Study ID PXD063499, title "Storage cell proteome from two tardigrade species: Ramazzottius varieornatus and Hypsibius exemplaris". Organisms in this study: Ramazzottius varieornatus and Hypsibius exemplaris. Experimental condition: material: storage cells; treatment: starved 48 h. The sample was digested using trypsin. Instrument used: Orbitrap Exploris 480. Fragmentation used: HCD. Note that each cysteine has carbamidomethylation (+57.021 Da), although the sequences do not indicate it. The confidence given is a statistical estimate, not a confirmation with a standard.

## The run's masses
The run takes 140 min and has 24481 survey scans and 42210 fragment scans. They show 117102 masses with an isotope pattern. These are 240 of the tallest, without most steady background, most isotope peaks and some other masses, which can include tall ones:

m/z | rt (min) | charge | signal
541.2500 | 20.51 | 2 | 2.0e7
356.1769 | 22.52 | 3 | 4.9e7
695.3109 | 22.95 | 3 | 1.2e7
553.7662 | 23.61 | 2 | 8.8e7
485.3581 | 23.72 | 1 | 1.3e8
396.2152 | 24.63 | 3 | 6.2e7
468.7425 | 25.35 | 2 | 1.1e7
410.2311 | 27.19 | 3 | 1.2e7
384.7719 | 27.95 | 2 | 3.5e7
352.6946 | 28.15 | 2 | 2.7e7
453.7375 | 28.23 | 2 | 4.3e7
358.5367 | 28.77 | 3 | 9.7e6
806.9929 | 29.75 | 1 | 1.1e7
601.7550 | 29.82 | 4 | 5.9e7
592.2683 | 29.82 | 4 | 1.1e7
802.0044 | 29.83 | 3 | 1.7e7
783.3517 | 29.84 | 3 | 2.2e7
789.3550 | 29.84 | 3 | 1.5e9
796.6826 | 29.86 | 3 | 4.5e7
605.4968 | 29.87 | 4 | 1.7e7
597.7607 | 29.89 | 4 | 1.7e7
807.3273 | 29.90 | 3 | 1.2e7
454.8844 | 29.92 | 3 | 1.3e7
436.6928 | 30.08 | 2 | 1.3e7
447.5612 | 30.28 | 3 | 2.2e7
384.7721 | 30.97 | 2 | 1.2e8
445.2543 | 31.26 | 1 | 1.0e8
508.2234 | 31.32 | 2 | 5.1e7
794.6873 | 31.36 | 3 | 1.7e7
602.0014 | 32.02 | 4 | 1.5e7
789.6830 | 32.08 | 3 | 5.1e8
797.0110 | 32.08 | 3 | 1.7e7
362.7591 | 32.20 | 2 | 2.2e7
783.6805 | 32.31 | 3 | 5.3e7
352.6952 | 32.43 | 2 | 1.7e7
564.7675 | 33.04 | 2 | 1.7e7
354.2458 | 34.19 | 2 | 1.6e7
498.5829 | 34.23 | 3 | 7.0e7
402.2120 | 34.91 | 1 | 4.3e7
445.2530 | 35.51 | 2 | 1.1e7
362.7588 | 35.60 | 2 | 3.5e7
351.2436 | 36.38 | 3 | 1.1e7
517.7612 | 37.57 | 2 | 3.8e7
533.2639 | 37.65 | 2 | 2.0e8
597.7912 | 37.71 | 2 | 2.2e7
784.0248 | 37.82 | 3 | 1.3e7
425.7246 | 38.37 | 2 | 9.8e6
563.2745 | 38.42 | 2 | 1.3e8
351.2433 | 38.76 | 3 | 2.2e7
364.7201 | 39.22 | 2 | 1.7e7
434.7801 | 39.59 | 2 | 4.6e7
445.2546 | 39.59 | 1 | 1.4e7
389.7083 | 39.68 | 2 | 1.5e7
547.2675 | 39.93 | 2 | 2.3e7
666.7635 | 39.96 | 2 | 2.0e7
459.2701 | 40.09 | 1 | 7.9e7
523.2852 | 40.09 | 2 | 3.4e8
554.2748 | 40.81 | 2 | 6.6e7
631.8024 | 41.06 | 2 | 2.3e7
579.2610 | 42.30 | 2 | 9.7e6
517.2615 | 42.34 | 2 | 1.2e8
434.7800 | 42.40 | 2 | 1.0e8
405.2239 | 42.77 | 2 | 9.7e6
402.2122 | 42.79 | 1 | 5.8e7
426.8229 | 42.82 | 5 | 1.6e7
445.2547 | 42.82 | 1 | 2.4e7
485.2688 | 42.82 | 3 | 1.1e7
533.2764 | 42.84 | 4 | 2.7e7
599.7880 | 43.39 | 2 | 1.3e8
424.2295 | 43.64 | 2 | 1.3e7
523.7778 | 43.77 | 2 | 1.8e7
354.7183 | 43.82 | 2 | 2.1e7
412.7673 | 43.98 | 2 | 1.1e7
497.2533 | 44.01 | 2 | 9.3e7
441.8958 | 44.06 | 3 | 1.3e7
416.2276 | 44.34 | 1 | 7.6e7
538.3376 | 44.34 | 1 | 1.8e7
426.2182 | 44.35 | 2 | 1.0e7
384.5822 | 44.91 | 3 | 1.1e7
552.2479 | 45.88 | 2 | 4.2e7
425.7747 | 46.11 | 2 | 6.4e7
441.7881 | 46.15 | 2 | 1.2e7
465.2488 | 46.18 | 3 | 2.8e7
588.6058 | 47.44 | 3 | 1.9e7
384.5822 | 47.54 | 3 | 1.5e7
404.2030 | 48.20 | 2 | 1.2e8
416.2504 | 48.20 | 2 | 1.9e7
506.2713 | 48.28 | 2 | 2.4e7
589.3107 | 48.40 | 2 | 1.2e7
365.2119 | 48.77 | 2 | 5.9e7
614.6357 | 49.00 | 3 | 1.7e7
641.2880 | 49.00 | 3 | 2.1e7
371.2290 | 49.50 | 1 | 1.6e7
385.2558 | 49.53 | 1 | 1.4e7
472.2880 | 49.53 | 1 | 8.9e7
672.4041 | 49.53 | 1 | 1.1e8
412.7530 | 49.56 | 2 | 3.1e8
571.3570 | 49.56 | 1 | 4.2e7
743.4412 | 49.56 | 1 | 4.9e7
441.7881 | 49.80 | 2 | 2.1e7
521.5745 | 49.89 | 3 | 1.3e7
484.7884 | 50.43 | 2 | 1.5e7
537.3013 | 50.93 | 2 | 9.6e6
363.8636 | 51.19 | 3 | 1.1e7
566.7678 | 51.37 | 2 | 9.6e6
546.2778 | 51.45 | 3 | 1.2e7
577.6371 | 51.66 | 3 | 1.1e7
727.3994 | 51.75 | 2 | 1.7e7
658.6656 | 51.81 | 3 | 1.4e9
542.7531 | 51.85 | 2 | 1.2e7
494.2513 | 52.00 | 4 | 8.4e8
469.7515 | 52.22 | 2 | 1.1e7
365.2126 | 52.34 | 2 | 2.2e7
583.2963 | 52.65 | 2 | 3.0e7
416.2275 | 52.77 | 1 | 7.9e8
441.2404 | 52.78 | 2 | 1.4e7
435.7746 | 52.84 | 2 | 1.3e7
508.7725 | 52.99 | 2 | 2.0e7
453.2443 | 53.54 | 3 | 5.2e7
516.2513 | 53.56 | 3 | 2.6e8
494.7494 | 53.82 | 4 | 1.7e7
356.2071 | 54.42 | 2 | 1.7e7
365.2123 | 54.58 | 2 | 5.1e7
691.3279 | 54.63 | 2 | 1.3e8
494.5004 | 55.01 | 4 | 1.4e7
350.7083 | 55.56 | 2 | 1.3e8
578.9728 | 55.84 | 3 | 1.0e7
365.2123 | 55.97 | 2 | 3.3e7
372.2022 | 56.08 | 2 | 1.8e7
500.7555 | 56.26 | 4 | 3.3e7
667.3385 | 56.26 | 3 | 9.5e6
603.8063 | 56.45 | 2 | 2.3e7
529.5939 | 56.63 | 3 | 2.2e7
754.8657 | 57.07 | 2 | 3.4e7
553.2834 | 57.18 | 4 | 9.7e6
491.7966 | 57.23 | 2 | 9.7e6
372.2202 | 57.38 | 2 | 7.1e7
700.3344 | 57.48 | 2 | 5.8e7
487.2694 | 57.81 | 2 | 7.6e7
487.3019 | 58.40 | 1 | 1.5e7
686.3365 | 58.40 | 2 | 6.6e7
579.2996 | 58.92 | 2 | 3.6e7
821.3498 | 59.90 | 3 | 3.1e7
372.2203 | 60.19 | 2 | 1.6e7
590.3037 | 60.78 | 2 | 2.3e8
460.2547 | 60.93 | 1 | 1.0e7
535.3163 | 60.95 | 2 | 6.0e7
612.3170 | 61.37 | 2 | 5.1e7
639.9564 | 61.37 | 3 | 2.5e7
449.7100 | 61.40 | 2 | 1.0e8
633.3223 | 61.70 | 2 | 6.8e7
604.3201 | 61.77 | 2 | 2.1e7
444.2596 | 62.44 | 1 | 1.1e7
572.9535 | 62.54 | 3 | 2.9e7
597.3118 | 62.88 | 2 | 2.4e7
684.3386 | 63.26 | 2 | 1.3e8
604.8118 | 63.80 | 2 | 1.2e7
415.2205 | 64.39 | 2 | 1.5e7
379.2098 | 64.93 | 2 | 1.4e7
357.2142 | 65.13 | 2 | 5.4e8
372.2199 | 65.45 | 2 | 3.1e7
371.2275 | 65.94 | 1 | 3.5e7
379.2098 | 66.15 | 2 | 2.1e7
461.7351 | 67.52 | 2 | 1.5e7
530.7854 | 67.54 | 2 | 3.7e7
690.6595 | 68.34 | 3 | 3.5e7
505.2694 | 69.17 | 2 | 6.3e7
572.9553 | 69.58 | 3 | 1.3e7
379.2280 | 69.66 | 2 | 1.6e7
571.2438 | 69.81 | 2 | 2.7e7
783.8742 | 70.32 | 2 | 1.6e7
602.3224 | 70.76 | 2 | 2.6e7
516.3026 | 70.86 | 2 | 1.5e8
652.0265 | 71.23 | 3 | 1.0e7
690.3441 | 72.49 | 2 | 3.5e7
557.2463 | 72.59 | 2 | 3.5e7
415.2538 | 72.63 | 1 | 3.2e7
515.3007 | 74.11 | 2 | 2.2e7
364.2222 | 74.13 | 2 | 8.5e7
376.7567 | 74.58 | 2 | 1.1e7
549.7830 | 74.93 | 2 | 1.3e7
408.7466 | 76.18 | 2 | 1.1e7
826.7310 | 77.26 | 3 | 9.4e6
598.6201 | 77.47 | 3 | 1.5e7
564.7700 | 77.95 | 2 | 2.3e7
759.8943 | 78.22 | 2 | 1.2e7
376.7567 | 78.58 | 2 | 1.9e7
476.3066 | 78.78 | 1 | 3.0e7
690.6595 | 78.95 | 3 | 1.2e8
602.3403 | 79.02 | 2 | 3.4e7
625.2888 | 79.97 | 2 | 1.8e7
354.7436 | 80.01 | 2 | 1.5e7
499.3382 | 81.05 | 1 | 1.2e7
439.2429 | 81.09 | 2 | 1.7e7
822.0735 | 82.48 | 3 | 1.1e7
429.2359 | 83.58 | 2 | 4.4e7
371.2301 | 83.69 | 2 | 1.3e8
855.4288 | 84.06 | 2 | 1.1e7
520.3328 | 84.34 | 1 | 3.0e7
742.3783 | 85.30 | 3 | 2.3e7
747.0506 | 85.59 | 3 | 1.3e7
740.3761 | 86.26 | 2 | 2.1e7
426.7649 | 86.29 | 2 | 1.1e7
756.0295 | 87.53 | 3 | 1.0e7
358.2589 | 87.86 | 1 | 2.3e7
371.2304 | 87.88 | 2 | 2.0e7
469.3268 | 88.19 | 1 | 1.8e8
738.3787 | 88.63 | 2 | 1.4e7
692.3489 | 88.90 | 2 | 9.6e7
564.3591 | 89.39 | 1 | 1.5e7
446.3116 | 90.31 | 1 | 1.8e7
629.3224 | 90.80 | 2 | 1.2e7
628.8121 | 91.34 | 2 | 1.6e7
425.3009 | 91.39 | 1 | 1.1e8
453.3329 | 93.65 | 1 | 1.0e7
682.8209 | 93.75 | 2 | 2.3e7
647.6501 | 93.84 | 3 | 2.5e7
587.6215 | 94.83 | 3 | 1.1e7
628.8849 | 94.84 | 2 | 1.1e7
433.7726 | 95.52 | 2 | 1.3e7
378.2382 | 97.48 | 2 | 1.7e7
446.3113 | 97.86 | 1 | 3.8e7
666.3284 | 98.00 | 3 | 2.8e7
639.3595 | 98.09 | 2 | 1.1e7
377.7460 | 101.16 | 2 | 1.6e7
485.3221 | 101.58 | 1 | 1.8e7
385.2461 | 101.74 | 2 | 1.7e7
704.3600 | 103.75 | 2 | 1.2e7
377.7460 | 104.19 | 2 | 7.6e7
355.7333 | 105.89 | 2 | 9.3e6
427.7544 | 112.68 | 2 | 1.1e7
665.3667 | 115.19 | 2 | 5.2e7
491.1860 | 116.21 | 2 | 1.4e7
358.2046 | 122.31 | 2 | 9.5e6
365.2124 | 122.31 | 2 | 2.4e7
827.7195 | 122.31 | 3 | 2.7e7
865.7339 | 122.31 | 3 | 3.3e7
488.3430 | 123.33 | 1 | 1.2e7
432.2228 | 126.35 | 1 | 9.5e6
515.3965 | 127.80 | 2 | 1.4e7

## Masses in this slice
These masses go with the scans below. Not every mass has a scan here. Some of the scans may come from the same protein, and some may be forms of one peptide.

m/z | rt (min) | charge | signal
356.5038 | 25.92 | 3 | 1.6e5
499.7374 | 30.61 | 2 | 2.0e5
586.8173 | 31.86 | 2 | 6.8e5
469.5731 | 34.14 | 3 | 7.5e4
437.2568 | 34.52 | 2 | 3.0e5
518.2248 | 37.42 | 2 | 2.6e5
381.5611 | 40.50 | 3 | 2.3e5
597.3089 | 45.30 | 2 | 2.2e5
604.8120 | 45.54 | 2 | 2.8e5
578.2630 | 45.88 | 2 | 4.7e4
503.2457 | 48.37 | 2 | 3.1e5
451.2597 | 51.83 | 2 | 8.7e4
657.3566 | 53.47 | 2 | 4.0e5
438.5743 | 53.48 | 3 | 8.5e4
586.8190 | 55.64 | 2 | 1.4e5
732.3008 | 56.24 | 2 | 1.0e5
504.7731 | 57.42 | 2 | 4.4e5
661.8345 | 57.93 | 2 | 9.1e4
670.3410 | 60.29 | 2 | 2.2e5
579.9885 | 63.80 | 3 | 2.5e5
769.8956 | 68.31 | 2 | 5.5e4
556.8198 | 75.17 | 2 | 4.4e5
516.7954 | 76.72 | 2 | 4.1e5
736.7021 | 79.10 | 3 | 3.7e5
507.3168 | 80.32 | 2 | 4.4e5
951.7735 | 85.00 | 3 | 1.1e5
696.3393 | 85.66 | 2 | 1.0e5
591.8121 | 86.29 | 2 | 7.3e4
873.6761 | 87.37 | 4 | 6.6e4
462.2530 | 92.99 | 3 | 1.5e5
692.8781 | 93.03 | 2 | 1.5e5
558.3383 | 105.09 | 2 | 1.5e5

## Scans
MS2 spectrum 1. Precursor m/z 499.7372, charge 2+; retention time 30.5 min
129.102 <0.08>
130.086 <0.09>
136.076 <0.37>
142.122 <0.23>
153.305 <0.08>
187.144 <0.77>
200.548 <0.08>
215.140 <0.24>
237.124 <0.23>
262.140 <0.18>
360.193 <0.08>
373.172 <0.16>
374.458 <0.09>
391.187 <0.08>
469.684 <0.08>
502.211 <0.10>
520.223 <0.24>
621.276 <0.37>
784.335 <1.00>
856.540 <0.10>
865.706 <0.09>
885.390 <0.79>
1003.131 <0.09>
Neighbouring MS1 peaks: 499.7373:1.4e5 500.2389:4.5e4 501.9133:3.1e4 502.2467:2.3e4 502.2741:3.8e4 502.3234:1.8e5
Marked peaks: 262.140 y2 +DK, 391.187 y3 +E, 520.223 y4 +E, 621.276 y5 +T, 784.335 y6 +Y, 885.390 y7 +T, 215.140 b2 +IT, 129.102 y1-H2O, 130.086 y1-NH3, 373.172 y3-H2O, 502.211 y4-H2O, 360.193 b3-H2O, 187.144 a2, 136.076 Imm-Y
Interpretation: ITYTEEDK (confidence 99%)
Protein: Vigilin (BV898_13613, A0A1W0WA99)

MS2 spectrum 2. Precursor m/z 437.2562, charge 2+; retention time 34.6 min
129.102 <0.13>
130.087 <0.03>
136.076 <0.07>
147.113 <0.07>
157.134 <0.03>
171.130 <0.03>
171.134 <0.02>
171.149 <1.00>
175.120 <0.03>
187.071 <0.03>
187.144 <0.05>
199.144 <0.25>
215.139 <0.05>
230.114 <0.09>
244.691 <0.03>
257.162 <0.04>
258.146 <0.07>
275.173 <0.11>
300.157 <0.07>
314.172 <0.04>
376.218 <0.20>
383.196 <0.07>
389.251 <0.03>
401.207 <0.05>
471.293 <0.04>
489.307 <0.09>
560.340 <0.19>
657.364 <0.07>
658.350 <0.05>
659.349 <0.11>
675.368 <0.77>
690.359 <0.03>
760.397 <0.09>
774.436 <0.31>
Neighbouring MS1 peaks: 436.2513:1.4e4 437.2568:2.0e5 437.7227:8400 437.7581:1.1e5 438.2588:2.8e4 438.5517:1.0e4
Marked peaks: 147.113 y1 +K, 275.173 y2 +Q, 376.218 y3 +T, 489.307 y4 +L, 560.340 y5 +A, 675.368 y6 +D, 774.436 y7 +V, 199.144 b2 +VV, 314.172 b3 +D, 129.102 y1-H2O, 130.087 y1-NH3, 257.162 y2-H2O, 258.146 y2-NH3, 471.293 y4-H2O, 657.364 y6-H2O, 171.149 a2, 187.071 int. DA, 187.144 int. LT-CO, 215.139 int. LT, 230.114 int. TQ, 300.157 int. DAL, 401.207 int. DALT
Interpretation: VVDALTQK (confidence 99%)
Protein: Vigilin (BV898_13613, A0A1W0WA99)

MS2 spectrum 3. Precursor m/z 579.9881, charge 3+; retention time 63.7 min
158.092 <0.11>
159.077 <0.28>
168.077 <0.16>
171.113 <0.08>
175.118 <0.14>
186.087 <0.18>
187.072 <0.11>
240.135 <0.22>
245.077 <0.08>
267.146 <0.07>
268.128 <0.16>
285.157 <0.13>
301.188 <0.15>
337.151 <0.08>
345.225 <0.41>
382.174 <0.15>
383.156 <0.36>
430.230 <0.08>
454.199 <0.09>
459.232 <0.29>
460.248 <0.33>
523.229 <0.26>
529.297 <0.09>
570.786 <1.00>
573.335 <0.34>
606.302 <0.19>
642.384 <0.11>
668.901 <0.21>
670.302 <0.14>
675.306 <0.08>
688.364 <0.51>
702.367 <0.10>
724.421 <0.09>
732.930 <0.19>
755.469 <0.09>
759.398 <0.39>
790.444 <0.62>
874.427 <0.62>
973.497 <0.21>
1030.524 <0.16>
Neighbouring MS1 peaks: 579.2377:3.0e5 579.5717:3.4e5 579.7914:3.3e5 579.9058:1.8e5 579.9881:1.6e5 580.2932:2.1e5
Marked peaks: 301.188 y3 +GPK, 430.230 y4 +E, 529.297 y5 +V, 642.384 y6 +I, 755.469 y7 +L, 668.901 y12 2+, 732.930 y13 2+ +Q, 790.444 y14 2+ +D, 159.077 b2 +SA, 724.421 y13-NH3 2+
Interpretation: SADQTRPNILIVEGPK (confidence 99%)
Protein: Vigilin (BV898_13613, A0A1W0WA99)

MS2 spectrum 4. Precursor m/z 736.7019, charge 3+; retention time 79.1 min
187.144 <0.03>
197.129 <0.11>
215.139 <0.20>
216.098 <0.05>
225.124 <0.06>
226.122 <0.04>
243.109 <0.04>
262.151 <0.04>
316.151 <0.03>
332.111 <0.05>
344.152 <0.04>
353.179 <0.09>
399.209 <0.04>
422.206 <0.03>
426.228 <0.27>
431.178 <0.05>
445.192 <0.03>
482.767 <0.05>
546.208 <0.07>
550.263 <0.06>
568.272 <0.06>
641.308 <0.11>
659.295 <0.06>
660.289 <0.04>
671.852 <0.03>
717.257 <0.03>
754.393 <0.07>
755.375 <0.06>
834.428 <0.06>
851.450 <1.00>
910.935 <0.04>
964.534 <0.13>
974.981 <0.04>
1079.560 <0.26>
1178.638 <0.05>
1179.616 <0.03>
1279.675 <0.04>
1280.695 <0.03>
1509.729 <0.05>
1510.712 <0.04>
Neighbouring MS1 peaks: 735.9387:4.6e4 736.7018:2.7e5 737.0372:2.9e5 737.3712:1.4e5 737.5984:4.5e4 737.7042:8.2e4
Marked peaks: 262.151 y2 +SR, 399.209 y3 +H, 641.308 y5 +NQ, 754.393 y6 +L, 851.450 y7 +P, 426.228 y7 2+, 964.534 y8 +I, 482.767 y8 2+, 1079.560 y9 +D, 1178.638 y10 +V, 1279.675 y11 +T, 1509.729 y13 +DD, 755.375 y13 2+, 834.428 y7-NH3, 910.935 y16-NH3 2+, 974.981 y17-NH3 2+, 225.124 b2-H2O, 353.179 b3-H2O, 568.272 b5-H2O, 215.139 a2, 216.098 int. NT, 243.109 int. QN, 316.151 int. DTV, 332.111 int. DDT, 431.178 int. DDTV, 445.192 int. TIDD
Interpretation: ELQNTIDDTVDIPLNQHSR (confidence 99%)
Protein: Vigilin (BV898_13613, A0A1W0WA99)

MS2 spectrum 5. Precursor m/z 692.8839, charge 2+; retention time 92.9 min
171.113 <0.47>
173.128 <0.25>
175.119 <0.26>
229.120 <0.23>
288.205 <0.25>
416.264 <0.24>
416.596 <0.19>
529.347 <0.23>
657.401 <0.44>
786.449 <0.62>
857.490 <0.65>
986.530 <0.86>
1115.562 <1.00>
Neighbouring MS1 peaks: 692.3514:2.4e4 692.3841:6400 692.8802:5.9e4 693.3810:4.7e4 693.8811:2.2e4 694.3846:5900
Marked peaks: 175.119 y1 +R, 288.205 y2 +L, 416.264 y3 +Q, 529.347 y4 +L, 657.401 y5 +Q, 786.449 y6 +E, 857.490 y7 +A, 986.530 y8 +E, 1115.562 y9 +E, 171.113 b2 +GL, 229.120 int. VE
Interpretation: GLVEEAEQLQLR (confidence 90%)
Protein: Vigilin (BV898_13613, A0A1W0WA99)

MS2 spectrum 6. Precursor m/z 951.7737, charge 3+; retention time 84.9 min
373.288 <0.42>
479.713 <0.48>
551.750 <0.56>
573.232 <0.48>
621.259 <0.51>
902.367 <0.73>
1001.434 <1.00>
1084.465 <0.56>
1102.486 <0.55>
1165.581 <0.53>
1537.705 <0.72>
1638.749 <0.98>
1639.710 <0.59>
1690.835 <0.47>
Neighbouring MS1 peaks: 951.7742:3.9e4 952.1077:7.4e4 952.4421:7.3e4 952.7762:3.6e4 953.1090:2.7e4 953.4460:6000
Marked peaks: 1165.581 y10, 1537.705 y14, 1638.749 y15 +T, 573.232 b5, 902.367 b8 +SNQ, 1001.434 b9 +V, 1102.486 b10 +T, 551.750 b10 2+, 1084.465 b10-H2O
Interpretation: RDEGDSNQVTITGDEANVYEAEAELK (confidence 90%)
Protein: Vigilin (BV898_13613, A0A1W0WA99)

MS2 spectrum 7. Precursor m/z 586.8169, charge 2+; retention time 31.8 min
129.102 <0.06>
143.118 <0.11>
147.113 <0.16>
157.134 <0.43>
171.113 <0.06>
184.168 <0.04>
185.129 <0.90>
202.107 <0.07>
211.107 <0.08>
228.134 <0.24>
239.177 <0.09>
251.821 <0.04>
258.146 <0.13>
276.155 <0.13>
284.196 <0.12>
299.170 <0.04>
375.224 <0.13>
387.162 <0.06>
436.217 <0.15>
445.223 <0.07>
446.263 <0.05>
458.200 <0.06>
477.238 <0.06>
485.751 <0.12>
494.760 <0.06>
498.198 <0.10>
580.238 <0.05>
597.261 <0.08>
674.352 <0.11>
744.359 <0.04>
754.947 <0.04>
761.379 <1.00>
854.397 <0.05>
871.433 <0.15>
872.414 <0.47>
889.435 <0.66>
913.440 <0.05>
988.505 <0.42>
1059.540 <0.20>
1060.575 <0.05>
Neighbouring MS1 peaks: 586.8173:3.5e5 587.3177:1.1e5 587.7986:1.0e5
Marked peaks: 147.113 y1 +K, 276.155 y2 +E, 375.224 y3 +V, 446.263 y4 +A, 674.352 y6 +NN, 761.379 y7 +S, 889.435 y8 +Q, 445.223 y8 2+, 988.505 y9 +V, 494.760 y9 2+, 1059.540 y10 +A, 185.129 b2 +LA, 284.196 b3 +V, 129.102 y1-H2O, 258.146 y2-H2O, 744.359 y7-NH3, 871.433 y8-H2O, 872.414 y8-NH3, 436.217 y8-H2O 2+, 485.751 y9-H2O 2+, 157.134 a2, 143.118 int. AV-CO, 171.113 int. AV, 228.134 int. VQ, 299.170 int. AVQ, 387.162 int. SNNA
Interpretation: LAVQSNNAVEK (confidence 99%)
Protein: Vigilin (BV898_13613, A0A1W0WA99)

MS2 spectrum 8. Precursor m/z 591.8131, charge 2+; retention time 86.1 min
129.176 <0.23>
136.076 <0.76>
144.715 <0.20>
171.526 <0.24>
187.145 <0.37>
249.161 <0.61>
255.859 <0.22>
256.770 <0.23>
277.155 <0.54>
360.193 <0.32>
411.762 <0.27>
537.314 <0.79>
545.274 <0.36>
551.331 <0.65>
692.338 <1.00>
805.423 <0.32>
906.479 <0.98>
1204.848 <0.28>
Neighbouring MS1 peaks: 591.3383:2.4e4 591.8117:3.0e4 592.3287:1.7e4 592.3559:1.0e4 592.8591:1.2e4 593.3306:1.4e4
Marked peaks: 545.274 y5, 692.338 y6 +F, 805.423 y7 +I, 906.479 y8 +T, 277.155 b2 +YL, 360.193 b3-H2O, 249.161 a2, 136.076 Imm-Y
Interpretation: YLTIFSPEGR (confidence 90%)
Protein: Proteasome subunit alpha type (BV898_04400, A0A1W0X334)

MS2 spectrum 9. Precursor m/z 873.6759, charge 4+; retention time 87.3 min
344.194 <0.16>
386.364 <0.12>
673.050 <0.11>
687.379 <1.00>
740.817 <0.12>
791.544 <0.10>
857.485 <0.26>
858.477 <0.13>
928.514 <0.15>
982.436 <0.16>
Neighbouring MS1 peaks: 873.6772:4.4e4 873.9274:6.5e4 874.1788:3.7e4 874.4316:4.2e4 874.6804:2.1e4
Marked peaks: 687.379 y7, 344.194 y7 2+, 857.485 y9 +AV, 928.514 y10 +A, 982.436 b10, 740.817 b15 2+
Interpretation: QASGDHEVASPQTGDLQEFPGLGNGAAAVPVSAASR (confidence 60%); anything else (confidence 40%)
Protein: Vigilin (BV898_13613, A0A1W0WA99), if the peptide is right

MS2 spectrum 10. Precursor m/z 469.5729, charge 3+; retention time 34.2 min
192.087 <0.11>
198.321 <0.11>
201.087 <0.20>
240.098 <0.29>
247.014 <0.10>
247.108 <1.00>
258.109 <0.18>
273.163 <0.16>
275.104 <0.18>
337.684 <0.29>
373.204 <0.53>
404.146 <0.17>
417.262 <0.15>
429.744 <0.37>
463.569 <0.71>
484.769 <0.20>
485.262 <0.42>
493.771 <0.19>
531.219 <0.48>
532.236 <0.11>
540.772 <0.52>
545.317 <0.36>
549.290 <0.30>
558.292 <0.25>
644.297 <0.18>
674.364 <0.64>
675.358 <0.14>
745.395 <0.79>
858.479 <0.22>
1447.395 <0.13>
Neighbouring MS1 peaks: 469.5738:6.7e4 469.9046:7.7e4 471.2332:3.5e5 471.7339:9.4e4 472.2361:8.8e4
Marked peaks: 417.262 y3 +NRK, 545.317 y4 +Q, 273.163 y4 2+, 674.364 y5 +E, 337.684 y5 2+, 745.395 y6 +A, 373.204 y6 2+, 858.479 y7 +L, 429.744 y7 2+, 493.771 y8 2+ +Q, 558.292 y9 2+ +E, 484.769 y8-H2O 2+, 485.262 y8-NH3 2+, 549.290 y9-H2O 2+, 275.104 b2-NH3, 404.146 b3-NH3, 531.219 b4-H2O, 644.297 b5-H2O, 463.569 p-H2O 3+, 201.087 int. AE, 240.098 int. EQ-H2O, 258.109 int. EQ
Interpretation: QYEQLAEQNRK (confidence 99%)

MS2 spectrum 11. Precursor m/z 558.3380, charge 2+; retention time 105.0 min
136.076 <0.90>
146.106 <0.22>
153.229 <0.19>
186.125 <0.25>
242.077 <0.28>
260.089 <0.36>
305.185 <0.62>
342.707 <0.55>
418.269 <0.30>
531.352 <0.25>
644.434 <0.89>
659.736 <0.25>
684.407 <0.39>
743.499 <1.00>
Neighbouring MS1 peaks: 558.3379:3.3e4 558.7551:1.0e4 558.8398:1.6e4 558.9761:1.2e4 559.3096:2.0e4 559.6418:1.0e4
Marked peaks: 305.185 y3 +TGK, 418.269 y4 +I, 531.352 y5 +L, 644.434 y6 +L, 743.499 y7 +V, 260.089 b3 +DGS, 186.125 y2-H2O, 242.077 b3-H2O
Interpretation: DGSIVLLITGK (confidence 99%)
Protein: Vigilin (BV898_13613, A0A1W0WA99)

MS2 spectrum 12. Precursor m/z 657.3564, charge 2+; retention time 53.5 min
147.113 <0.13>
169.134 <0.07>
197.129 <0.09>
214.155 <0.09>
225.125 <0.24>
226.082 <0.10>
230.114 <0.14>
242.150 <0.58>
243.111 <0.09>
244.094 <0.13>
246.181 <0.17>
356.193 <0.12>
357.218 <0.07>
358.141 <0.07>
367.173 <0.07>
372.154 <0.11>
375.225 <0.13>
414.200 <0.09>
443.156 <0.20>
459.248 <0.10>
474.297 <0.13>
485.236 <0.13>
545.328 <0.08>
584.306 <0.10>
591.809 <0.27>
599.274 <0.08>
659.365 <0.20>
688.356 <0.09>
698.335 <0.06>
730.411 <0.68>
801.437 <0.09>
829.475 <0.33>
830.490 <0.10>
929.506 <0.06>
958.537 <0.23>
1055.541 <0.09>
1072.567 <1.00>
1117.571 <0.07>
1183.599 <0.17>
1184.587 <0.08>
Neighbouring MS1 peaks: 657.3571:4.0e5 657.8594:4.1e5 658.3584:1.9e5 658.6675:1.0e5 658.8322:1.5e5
Marked peaks: 147.113 y1 +K, 246.181 y2 +V, 375.225 y3 +E, 474.297 y4 +V, 545.328 y5 +A, 730.411 y7 +AN, 829.475 y8 +V, 1072.567 y10 +NE, 242.150 b2 +IQ, 356.193 b3 +N, 485.236 b4 +E, 584.306 b5 +V, 357.218 y3-H2O, 1055.541 y10-NH3, 1183.599 y11-NH3, 591.809 y11-H2O 2+, 225.125 b2-NH3, 214.155 a2, 226.082 int. NE-H2O, 243.111 int. QN, 244.094 int. NE, 372.154 int. QNE, 414.200 int. NEVA
Interpretation: IQNEVANAVEVK (confidence 99%)
Protein: Vigilin (BV898_13613, A0A1W0WA99)

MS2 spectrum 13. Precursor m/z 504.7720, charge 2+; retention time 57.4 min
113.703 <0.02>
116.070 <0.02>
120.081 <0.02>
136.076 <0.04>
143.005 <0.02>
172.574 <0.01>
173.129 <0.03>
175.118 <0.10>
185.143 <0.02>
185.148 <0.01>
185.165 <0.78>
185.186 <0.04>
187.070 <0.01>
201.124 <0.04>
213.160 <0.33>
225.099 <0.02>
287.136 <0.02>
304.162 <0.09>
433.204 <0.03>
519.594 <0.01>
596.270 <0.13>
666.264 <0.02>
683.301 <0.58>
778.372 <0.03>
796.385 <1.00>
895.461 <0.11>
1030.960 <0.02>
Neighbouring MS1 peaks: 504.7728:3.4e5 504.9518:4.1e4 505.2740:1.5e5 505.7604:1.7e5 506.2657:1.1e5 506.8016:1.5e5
Marked peaks: 175.118 y1 +R, 304.162 y2 +E, 433.204 y3 +E, 596.270 y4 +Y, 683.301 y5 +S, 796.385 y6 +I, 895.461 y7 +V, 213.160 b2 +LV, 287.136 y2-NH3, 778.372 y6-H2O, 185.165 a2, 173.129 int. IS-CO, 201.124 int. IS, 136.076 Imm-Y
Interpretation: LVISYEER (confidence 99%)
Protein: Vigilin (BV898_13613, A0A1W0WA99)

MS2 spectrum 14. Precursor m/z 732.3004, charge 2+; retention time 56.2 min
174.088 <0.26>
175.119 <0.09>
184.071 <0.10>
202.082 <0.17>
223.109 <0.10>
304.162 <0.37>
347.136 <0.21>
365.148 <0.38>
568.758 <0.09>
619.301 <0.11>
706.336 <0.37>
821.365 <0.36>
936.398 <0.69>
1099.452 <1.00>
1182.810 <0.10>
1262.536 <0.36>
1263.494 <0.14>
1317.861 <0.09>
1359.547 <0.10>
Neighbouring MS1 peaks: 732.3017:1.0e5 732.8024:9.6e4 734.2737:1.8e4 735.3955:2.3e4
Marked peaks: 175.119 y1 +R, 304.162 y2 +E, 619.301 y5 +SLD, 706.336 y6 +S, 821.365 y7 +D, 936.398 y8 +D, 1099.452 y9 +Y, 1262.536 y10 +Y, 202.082 b2 +NS, 365.148 b3 +Y, 184.071 b2-H2O, 347.136 b3-H2O, 174.088 a2
Interpretation: NSYYDDSSLDER (confidence 99%)
Protein: OCIA domain-containing protein 1 (BV898_03781, A0A1W0X4C6)

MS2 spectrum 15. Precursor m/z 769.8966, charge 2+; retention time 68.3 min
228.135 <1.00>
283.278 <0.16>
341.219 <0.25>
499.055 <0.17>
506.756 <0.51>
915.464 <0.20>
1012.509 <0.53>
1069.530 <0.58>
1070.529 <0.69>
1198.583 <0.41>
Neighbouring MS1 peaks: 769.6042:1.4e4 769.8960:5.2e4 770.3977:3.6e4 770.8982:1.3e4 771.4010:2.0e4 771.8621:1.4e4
Marked peaks: 915.464 y8, 1012.509 y9 +P, 506.756 y9 2+, 1069.530 y10 +G, 1198.583 y11 +E, 228.135 b2 +IN, 341.219 b3 +L, 1070.529 y10 iso1
Interpretation: INLEGPPNDVDTVR (confidence 90%)
Protein: Vigilin (BV898_13613, A0A1W0WA99)

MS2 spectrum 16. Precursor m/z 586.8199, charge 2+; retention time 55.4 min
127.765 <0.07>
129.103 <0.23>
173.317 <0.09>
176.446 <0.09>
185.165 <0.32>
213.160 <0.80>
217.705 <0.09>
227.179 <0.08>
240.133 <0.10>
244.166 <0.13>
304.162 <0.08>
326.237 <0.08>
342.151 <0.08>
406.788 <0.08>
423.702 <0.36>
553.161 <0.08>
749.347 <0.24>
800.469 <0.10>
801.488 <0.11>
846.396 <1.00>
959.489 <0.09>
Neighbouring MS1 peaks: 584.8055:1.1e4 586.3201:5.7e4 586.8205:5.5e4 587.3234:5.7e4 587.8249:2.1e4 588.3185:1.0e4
Marked peaks: 304.162 y2 +ER, 749.347 y7, 846.396 y8 +P, 423.702 y8 2+, 959.489 y9 +I, 213.160 b2 +IV, 185.165 a2
Interpretation: IVIPSASAEER as its M+1 isotope (confidence 80%); anything else (confidence 20%)
Protein: Vigilin (BV898_13613, A0A1W0WA99), if the peptide is right

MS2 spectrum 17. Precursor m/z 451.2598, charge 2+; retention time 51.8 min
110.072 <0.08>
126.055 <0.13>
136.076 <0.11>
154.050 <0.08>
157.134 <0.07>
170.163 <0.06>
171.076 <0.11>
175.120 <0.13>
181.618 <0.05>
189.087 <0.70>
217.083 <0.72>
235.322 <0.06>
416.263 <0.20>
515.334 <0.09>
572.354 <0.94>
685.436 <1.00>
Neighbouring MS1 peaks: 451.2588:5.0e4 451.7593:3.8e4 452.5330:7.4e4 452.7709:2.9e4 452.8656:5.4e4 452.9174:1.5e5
Marked peaks: 175.120 y1 +R, 416.263 y3 +QI, 515.334 y4 +V, 572.354 y5 +G, 685.436 y6 +L, 217.083 b2 +SE, 189.087 a2
Interpretation: SELGVQIR (confidence 99%)
Protein: Vigilin (BV898_13613, A0A1W0WA99)

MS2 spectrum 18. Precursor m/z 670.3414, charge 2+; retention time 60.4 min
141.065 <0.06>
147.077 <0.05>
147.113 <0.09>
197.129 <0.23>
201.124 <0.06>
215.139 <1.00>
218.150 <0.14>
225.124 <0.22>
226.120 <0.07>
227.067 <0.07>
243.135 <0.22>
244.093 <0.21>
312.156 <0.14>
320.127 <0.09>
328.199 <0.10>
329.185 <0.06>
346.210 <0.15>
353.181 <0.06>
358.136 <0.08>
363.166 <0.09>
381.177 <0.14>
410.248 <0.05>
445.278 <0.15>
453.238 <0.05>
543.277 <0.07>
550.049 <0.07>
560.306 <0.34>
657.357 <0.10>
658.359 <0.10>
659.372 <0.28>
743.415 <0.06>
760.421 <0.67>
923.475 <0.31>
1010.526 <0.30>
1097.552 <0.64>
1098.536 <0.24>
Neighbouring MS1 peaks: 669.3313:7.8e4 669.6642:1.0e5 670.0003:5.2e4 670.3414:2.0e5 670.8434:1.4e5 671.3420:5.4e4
Marked peaks: 147.113 y1 +K, 218.150 y2 +A, 346.210 y3 +Q, 445.278 y4 +V, 560.306 y5 +D, 659.372 y6 +V, 760.421 y7 +T, 1010.526 y9 +SY, 1097.552 y10 +S, 243.135 b2 +EL, 201.124 y2-NH3, 328.199 y3-H2O, 329.185 y3-NH3, 543.277 y5-NH3, 453.238 y8-H2O 2+, 225.124 b2-H2O, 312.156 b3-H2O, 215.139 a2
Interpretation: ELSSYTVDVQAK (confidence 99%)
Protein: Vigilin (BV898_13613, A0A1W0WA99)

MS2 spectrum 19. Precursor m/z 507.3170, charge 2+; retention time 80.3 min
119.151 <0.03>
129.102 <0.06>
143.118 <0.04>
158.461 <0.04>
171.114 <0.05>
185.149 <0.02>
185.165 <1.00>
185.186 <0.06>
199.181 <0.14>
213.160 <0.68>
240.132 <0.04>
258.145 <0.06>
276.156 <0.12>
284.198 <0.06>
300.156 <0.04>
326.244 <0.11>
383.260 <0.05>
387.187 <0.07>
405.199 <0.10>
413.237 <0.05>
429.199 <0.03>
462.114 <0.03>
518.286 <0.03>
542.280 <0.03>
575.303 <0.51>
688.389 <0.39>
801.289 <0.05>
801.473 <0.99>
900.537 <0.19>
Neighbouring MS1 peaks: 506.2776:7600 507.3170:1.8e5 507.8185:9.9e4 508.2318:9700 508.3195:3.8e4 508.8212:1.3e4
Marked peaks: 276.156 y2 +EK, 405.199 y3 +E, 518.286 y4 +L, 575.303 y5 +G, 688.389 y6 +I, 801.473 y7 +L, 900.537 y8 +V, 213.160 b2 +IV, 326.244 b3 +L, 129.102 y1-H2O, 258.145 y2-H2O, 387.187 y3-H2O, 185.165 a2, 143.118 int. IG-CO, 171.114 int. IG, 284.198 int. LIG, 300.156 int. GLE, 413.237 int. IGLE, 429.199 int. GLEE
Interpretation: IVLIGLEEK (confidence 99%)
Protein: Vigilin (BV898_13613, A0A1W0WA99)

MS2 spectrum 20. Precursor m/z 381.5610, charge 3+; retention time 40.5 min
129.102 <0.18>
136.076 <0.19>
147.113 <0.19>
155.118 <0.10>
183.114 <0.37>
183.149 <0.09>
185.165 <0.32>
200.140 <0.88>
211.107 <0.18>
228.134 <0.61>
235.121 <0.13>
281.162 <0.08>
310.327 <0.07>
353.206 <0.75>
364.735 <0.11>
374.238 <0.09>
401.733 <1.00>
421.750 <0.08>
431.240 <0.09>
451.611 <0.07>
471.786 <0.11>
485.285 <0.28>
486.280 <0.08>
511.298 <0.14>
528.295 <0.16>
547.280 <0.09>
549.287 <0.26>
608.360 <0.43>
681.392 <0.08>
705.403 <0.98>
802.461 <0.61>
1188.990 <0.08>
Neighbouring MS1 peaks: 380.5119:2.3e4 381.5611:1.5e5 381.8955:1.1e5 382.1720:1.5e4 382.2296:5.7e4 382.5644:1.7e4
Marked peaks: 147.113 y1 +K, 374.238 y3 +VQ, 511.298 y4 +H, 608.360 y5 +P, 705.403 y6 +P, 353.206 y6 2+, 802.461 y7 +P, 401.733 y7 2+, 228.134 b2 +IN, 129.102 y1-H2O, 211.107 b2-NH3, 200.140 a2, 235.121 int. PH, 431.240 int. PPHV, 528.295 int. PPPHV
Interpretation: INIPPPHVQK (confidence 99%)
Protein: Vigilin (BV898_13613, A0A1W0WA99)

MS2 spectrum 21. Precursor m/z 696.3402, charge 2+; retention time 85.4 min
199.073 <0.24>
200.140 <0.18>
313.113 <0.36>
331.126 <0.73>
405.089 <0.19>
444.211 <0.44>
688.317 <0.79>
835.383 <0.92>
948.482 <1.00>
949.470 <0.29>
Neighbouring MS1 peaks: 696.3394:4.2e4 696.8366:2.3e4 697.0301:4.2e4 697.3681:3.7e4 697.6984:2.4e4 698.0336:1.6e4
Marked peaks: 688.317 y6, 835.383 y7 +F, 331.126 b3 +DTN, 444.211 b4 +I, 199.073 b2-H2O, 313.113 b3-H2O
Interpretation: DTNILFPDAEEK (confidence 90%)
Protein: Vigilin (BV898_13613, A0A1W0WA99)

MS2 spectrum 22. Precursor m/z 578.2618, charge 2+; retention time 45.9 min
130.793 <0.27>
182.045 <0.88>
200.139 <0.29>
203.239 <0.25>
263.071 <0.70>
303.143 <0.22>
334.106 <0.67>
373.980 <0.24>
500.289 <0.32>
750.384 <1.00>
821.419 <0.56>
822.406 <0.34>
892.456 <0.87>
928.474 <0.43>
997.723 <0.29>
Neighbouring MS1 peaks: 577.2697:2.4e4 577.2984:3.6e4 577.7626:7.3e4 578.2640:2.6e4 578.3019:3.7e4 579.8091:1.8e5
Marked peaks: 500.289 y4, 750.384 y6 +SY, 821.419 y7 +A, 892.456 y8 +A, 263.071 b2 +DM(ox), 334.106 b3 +A
Interpretation: DM(ox)AASYPEVR as its M+1 isotope (confidence 85%); anything else (confidence 15%)
Protein: Vigilin (BV898_13613, A0A1W0WA99)

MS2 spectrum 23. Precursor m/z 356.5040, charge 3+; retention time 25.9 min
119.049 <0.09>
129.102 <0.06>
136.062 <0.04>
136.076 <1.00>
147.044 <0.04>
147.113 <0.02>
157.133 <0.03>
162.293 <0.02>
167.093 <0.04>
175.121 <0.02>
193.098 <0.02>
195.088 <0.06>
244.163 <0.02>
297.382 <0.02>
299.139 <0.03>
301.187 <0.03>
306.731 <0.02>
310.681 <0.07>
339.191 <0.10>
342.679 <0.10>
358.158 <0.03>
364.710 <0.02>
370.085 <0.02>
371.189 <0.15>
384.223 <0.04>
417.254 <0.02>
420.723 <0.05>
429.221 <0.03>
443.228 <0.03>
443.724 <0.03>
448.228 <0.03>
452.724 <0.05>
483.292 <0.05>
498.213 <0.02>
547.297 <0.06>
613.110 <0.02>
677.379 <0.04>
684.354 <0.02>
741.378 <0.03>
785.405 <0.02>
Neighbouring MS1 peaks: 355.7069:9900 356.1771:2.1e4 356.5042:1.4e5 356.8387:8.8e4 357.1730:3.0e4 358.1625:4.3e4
Marked peaks: 147.113 y1 +K, 244.163 y2 +P, 301.187 y3 +G, 448.228 y4 +M(ox), 547.297 y5 +V, 684.354 y6 +H, 342.679 y6 2+, 741.378 y7 +G, 371.189 y7 2+, 452.724 y8 2+ +Y, 129.102 y1-H2O, 384.223 y4-CH4SO, 483.292 y5-CH4SO, 310.681 y6-CH4SO 2+, 677.379 y7-CH4SO, 339.191 y7-CH4SO 2+, 420.723 y8-CH4SO 2+, 299.139 a2, 167.093 int. GH-CO, 195.088 int. GH, 136.076 Imm-Y
Interpretation: YYGHVM(ox)GPK (confidence 99%)
Protein: Vigilin (BV898_13613, A0A1W0WA99)

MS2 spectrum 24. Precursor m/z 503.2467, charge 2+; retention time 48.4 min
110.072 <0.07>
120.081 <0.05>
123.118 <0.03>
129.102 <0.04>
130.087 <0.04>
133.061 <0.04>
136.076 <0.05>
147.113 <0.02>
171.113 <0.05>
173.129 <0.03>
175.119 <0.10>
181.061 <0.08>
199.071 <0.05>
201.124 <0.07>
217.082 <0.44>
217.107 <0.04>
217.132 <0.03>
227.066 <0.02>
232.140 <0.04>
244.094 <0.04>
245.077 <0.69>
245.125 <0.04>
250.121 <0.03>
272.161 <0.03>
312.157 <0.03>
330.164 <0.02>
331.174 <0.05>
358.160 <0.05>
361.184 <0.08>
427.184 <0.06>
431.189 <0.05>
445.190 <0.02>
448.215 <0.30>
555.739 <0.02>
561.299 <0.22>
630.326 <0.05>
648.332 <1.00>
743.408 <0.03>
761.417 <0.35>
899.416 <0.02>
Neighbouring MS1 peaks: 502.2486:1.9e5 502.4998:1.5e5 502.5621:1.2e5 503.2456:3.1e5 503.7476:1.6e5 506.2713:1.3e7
Marked peaks: 175.119 y1 +R, 361.184 y3 +GE, 448.215 y4 +S, 561.299 y5 +I, 648.332 y6 +S, 761.417 y7 +I, 245.077 b2 +DE, 358.160 b3 +I, 445.190 b4 +S, 431.189 y4-NH3, 630.326 y6-H2O, 743.408 y7-H2O, 227.066 b2-H2O, 427.184 b4-H2O, 217.082 a2, 330.164 a3, 173.129 int. IS-CO, 201.124 int. IS
Interpretation: DEISISGER (confidence 99%)
Protein: Vigilin (BV898_13613, A0A1W0WA99)

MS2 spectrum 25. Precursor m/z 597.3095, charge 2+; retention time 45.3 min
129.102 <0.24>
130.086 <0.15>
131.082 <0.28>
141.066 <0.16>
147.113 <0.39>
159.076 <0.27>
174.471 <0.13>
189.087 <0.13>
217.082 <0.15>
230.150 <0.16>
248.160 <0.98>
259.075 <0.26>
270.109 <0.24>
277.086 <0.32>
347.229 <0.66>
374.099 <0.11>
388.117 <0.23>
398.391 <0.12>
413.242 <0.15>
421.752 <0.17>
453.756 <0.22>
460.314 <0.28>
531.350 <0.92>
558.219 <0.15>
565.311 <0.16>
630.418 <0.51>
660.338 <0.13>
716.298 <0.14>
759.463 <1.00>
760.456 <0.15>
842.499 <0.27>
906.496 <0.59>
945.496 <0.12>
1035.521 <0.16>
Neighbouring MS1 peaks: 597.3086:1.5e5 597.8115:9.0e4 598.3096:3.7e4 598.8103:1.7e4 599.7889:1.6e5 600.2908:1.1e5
Marked peaks: 147.113 y1 +K, 248.160 y2 +T, 347.229 y3 +V, 460.314 y4 +I, 531.350 y5 +A, 630.418 y6 +V, 759.463 y7 +E, 906.496 y8 +M(ox), 453.756 y8 2+, 159.076 b2 +AS, 129.102 y1-H2O, 130.086 y1-NH3, 230.150 y2-H2O, 842.499 y8-CH4SO, 421.752 y8-CH4SO 2+, 141.066 b2-H2O, 270.109 b3-H2O, 716.298 b7-H2O, 131.082 a2, 565.311 p-CH4SO 2+, 189.087 int. SE-CO, 217.082 int. SE, 259.075 int. EM(ox)-H2O, 277.086 int. EM(ox), 413.242 int. EVAI
Interpretation: ASEM(ox)EVAIVTK (confidence 99%)
Protein: Proteasome subunit alpha type (BV898_04400, A0A1W0X334)

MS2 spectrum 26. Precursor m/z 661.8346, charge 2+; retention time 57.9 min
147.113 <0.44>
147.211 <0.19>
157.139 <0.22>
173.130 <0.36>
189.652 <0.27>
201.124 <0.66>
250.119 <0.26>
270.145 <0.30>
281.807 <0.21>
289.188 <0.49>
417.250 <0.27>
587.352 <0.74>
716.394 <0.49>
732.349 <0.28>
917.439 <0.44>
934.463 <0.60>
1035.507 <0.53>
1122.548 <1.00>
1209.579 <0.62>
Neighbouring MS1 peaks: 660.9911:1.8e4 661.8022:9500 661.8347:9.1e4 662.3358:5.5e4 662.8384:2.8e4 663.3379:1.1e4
Marked peaks: 147.113 y1 +K, 289.188 y3 +AA, 417.250 y4 +Q, 587.352 y6 +GI, 716.394 y7 +E, 934.463 y8 +W(diox), 1035.507 y9 +T, 1122.548 y10 +S, 1209.579 y11 +S, 201.124 b2 +LS, 917.439 y8-NH3, 270.145 b3-H2O, 173.130 a2
Interpretation: LSSTW(diox)EGIQAAK (confidence 90%)
Protein: Transaldolase (RvY_18697-1, A0A1D1W6Q8, Ramazzottius varieornatus)

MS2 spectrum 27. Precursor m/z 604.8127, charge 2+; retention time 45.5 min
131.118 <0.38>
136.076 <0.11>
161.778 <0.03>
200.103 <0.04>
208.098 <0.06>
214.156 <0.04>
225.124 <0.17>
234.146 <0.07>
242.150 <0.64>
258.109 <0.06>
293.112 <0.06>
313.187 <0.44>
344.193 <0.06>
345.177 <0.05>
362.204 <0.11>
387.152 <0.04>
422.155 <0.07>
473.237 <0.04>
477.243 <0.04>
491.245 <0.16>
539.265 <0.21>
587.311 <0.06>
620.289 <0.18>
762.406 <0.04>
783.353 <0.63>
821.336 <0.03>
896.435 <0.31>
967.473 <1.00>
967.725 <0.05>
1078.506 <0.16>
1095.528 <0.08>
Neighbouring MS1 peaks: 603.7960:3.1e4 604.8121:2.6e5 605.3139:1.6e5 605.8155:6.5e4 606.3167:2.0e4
Marked peaks: 234.146 y2 +SK, 362.204 y3 +Q, 491.245 y4 +E, 620.289 y5 +E, 783.353 y6 +Y, 896.435 y7 +I, 967.473 y8 +A, 1095.528 y9 +Q, 242.150 b2 +IQ, 313.187 b3 +A, 344.193 y3-H2O, 345.177 y3-NH3, 473.237 y4-H2O, 1078.506 y9-NH3, 539.265 y9-H2O 2+, 225.124 b2-NH3, 214.156 a2, 200.103 int. QA, 258.109 int. EQ, 293.112 int. YE, 387.152 int. EEQ, 422.155 int. YEE, 136.076 Imm-Y
Interpretation: IQAIYEEQSK (confidence 99%)
Protein: Vigilin (BV898_13613, A0A1W0WA99)

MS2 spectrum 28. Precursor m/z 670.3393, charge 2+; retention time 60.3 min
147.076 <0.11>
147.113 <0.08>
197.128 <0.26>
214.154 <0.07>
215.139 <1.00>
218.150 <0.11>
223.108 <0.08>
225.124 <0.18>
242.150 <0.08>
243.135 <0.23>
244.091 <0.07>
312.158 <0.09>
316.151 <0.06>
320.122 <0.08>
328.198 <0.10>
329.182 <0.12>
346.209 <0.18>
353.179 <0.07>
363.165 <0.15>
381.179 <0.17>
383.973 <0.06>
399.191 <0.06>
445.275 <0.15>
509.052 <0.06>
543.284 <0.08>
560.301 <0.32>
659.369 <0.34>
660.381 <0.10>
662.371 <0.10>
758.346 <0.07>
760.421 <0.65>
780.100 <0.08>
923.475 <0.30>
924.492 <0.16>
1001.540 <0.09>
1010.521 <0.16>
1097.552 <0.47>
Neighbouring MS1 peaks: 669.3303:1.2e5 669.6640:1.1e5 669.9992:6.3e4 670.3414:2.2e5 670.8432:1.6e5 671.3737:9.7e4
Same precursor as scan 18 and at about the same time. The peaks in common include that scan's y2, y3, y4, y5, y6, y7, y9 and y10.
Marked peaks: 147.113 y1 +K, 218.150 y2 +A, 346.209 y3 +Q, 445.275 y4 +V, 560.301 y5 +D, 659.369 y6 +V, 760.421 y7 +T, 923.475 y8 +Y, 1010.521 y9 +S, 1097.552 y10 +S, 243.135 b2 +EL, 328.198 y3-H2O, 329.182 y3-NH3, 543.284 y5-NH3, 225.124 b2-H2O, 312.158 b3-H2O, 399.191 b4-H2O, 215.139 a2, 316.151 int. TVD
Interpretation: ELSSYTVDVQAK (confidence 99%)
Protein: Vigilin (BV898_13613, A0A1W0WA99)

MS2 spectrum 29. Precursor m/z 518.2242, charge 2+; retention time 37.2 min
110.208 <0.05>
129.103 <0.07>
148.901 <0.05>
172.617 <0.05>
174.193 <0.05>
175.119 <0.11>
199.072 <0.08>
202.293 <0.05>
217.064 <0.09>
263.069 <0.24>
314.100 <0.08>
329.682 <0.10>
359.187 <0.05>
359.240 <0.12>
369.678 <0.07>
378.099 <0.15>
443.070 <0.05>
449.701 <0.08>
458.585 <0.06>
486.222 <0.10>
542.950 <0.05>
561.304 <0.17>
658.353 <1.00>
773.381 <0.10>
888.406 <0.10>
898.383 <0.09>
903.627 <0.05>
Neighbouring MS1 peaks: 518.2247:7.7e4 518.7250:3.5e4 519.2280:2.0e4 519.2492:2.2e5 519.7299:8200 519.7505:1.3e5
Marked peaks: 175.119 y1 +R, 359.240 y3 +AI, 561.304 y5 +SD, 658.353 y6 +P, 329.682 y6 2+, 773.381 y7 +D, 888.406 y8 +D, 263.069 b2 +M(ox)D, 378.099 b3 +D, 199.072 b2-CH4SO, 314.100 b3-CH4SO, 486.222 p-CH4SO 2+
Interpretation: M(ox)DDPSDAIR (confidence 99%)
Protein: Vigilin (BV898_13613, A0A1W0WA99)

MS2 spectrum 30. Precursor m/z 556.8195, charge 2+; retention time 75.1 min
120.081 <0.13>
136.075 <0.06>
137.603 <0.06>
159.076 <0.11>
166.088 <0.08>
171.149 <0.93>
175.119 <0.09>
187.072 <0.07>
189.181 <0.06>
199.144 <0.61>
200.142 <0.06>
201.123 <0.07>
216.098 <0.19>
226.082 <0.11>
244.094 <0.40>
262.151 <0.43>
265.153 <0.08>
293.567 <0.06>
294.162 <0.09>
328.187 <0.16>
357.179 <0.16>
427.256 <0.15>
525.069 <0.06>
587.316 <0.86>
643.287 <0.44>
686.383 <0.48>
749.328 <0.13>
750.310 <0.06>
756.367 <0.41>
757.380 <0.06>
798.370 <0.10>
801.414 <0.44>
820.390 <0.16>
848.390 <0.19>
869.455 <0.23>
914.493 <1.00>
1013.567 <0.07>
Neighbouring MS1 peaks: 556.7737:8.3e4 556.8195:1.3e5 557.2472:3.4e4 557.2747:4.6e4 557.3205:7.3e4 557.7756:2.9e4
Marked peaks: 175.119 y1 +R, 262.151 y2 +S, 587.316 y5 +PLD, 294.162 y5 2+, 686.383 y6 +V, 801.414 y7 +D, 914.493 y8 +L, 1013.567 y9 +V, 199.144 b2 +VV, 427.256 b4 +LD, 171.149 a2, 328.187 int. VLD
Interpretation: VVLDVPLDSR (confidence 99%)
Protein: Vigilin (BV898_13613, A0A1W0WA99)

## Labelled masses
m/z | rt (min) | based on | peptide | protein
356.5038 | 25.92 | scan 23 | YYGHVM(ox)GPK | Vigilin (A0A1W0WA99)
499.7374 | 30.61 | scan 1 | ITYTEEDK | Vigilin (A0A1W0WA99)
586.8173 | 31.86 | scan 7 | LAVQSNNAVEK | Vigilin (A0A1W0WA99)
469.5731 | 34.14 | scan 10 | QYEQLAEQNRK | -
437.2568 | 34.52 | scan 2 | VVDALTQK | Vigilin (A0A1W0WA99)
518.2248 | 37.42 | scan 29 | M(ox)DDPSDAIR | Vigilin (A0A1W0WA99)
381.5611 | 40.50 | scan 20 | INIPPPHVQK | Vigilin (A0A1W0WA99)
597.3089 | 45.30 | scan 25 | ASEM(ox)EVAIVTK | Proteasome subunit alpha type (A0A1W0X334)
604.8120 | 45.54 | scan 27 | IQAIYEEQSK | Vigilin (A0A1W0WA99)
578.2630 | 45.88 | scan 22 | DM(ox)AASYPEVR as its M+1 isotope | Vigilin (A0A1W0WA99)
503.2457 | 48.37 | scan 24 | DEISISGER | Vigilin (A0A1W0WA99)
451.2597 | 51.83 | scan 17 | SELGVQIR | Vigilin (A0A1W0WA99)
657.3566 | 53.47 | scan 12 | IQNEVANAVEVK | Vigilin (A0A1W0WA99)
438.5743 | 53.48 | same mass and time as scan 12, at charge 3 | IQNEVANAVEVK | Vigilin (A0A1W0WA99)
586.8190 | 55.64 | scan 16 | IVIPSASAEER as its M+1 isotope (uncertain) | Vigilin (A0A1W0WA99), if the peptide is right
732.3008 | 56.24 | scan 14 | NSYYDDSSLDER | OCIA domain-containing protein 1 (A0A1W0X4C6)
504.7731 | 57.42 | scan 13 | LVISYEER | Vigilin (A0A1W0WA99)
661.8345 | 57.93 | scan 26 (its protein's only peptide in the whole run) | LSSTW(diox)EGIQAAK | Transaldolase (A0A1D1W6Q8) (rests on one peptide)
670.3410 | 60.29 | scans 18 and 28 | ELSSYTVDVQAK | Vigilin (A0A1W0WA99)
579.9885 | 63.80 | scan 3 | SADQTRPNILIVEGPK | Vigilin (A0A1W0WA99)
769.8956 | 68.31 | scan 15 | INLEGPPNDVDTVR | Vigilin (A0A1W0WA99)
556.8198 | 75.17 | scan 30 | VVLDVPLDSR | Vigilin (A0A1W0WA99)
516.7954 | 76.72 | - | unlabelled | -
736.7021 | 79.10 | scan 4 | ELQNTIDDTVDIPLNQHSR | Vigilin (A0A1W0WA99)
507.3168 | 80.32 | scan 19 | IVLIGLEEK | Vigilin (A0A1W0WA99)
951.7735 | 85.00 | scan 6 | RDEGDSNQVTITGDEANVYEAEAELK | Vigilin (A0A1W0WA99)
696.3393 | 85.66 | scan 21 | DTNILFPDAEEK | Vigilin (A0A1W0WA99)
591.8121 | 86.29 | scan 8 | YLTIFSPEGR | Proteasome subunit alpha type (A0A1W0X334)
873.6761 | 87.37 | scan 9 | QASGDHEVASPQTGDLQEFPGLGNGAAAVPVSAASR (uncertain) | Vigilin (A0A1W0WA99), if the peptide is right
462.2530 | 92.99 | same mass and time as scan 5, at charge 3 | GLVEEAEQLQLR | Vigilin (A0A1W0WA99)
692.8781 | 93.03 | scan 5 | GLVEEAEQLQLR | Vigilin (A0A1W0WA99)
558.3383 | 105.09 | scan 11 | DGSIVLLITGK | Vigilin (A0A1W0WA99)

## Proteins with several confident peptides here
- Scans 1, 2, 3, 4, 5, 6, 7, 11, 12, 13, 15, 17, 18, 19, 20, 21, 22, 23, 24, 27, 28, 29 and 30: 22 peptides of Vigilin (BV898_13613, A0A1W0WA99). These scans cover residues 139-157, 195-205, 262-270, 285-294, 317-324, 329-347, 462-493, 535-558, 610-621, 717-728, 795-806, 867-885, 952-960, 1117-1128, 1178-1186, 1205-1214 and 1243-1268 of its 1361 residues. Scans 9 and 16 may belong here too.
- Scans 8 and 25: 2 peptides of Proteasome subunit alpha type (BV898_04400, A0A1W0X334). These scans cover residues 12-21 and 212-222 of its 246 residues.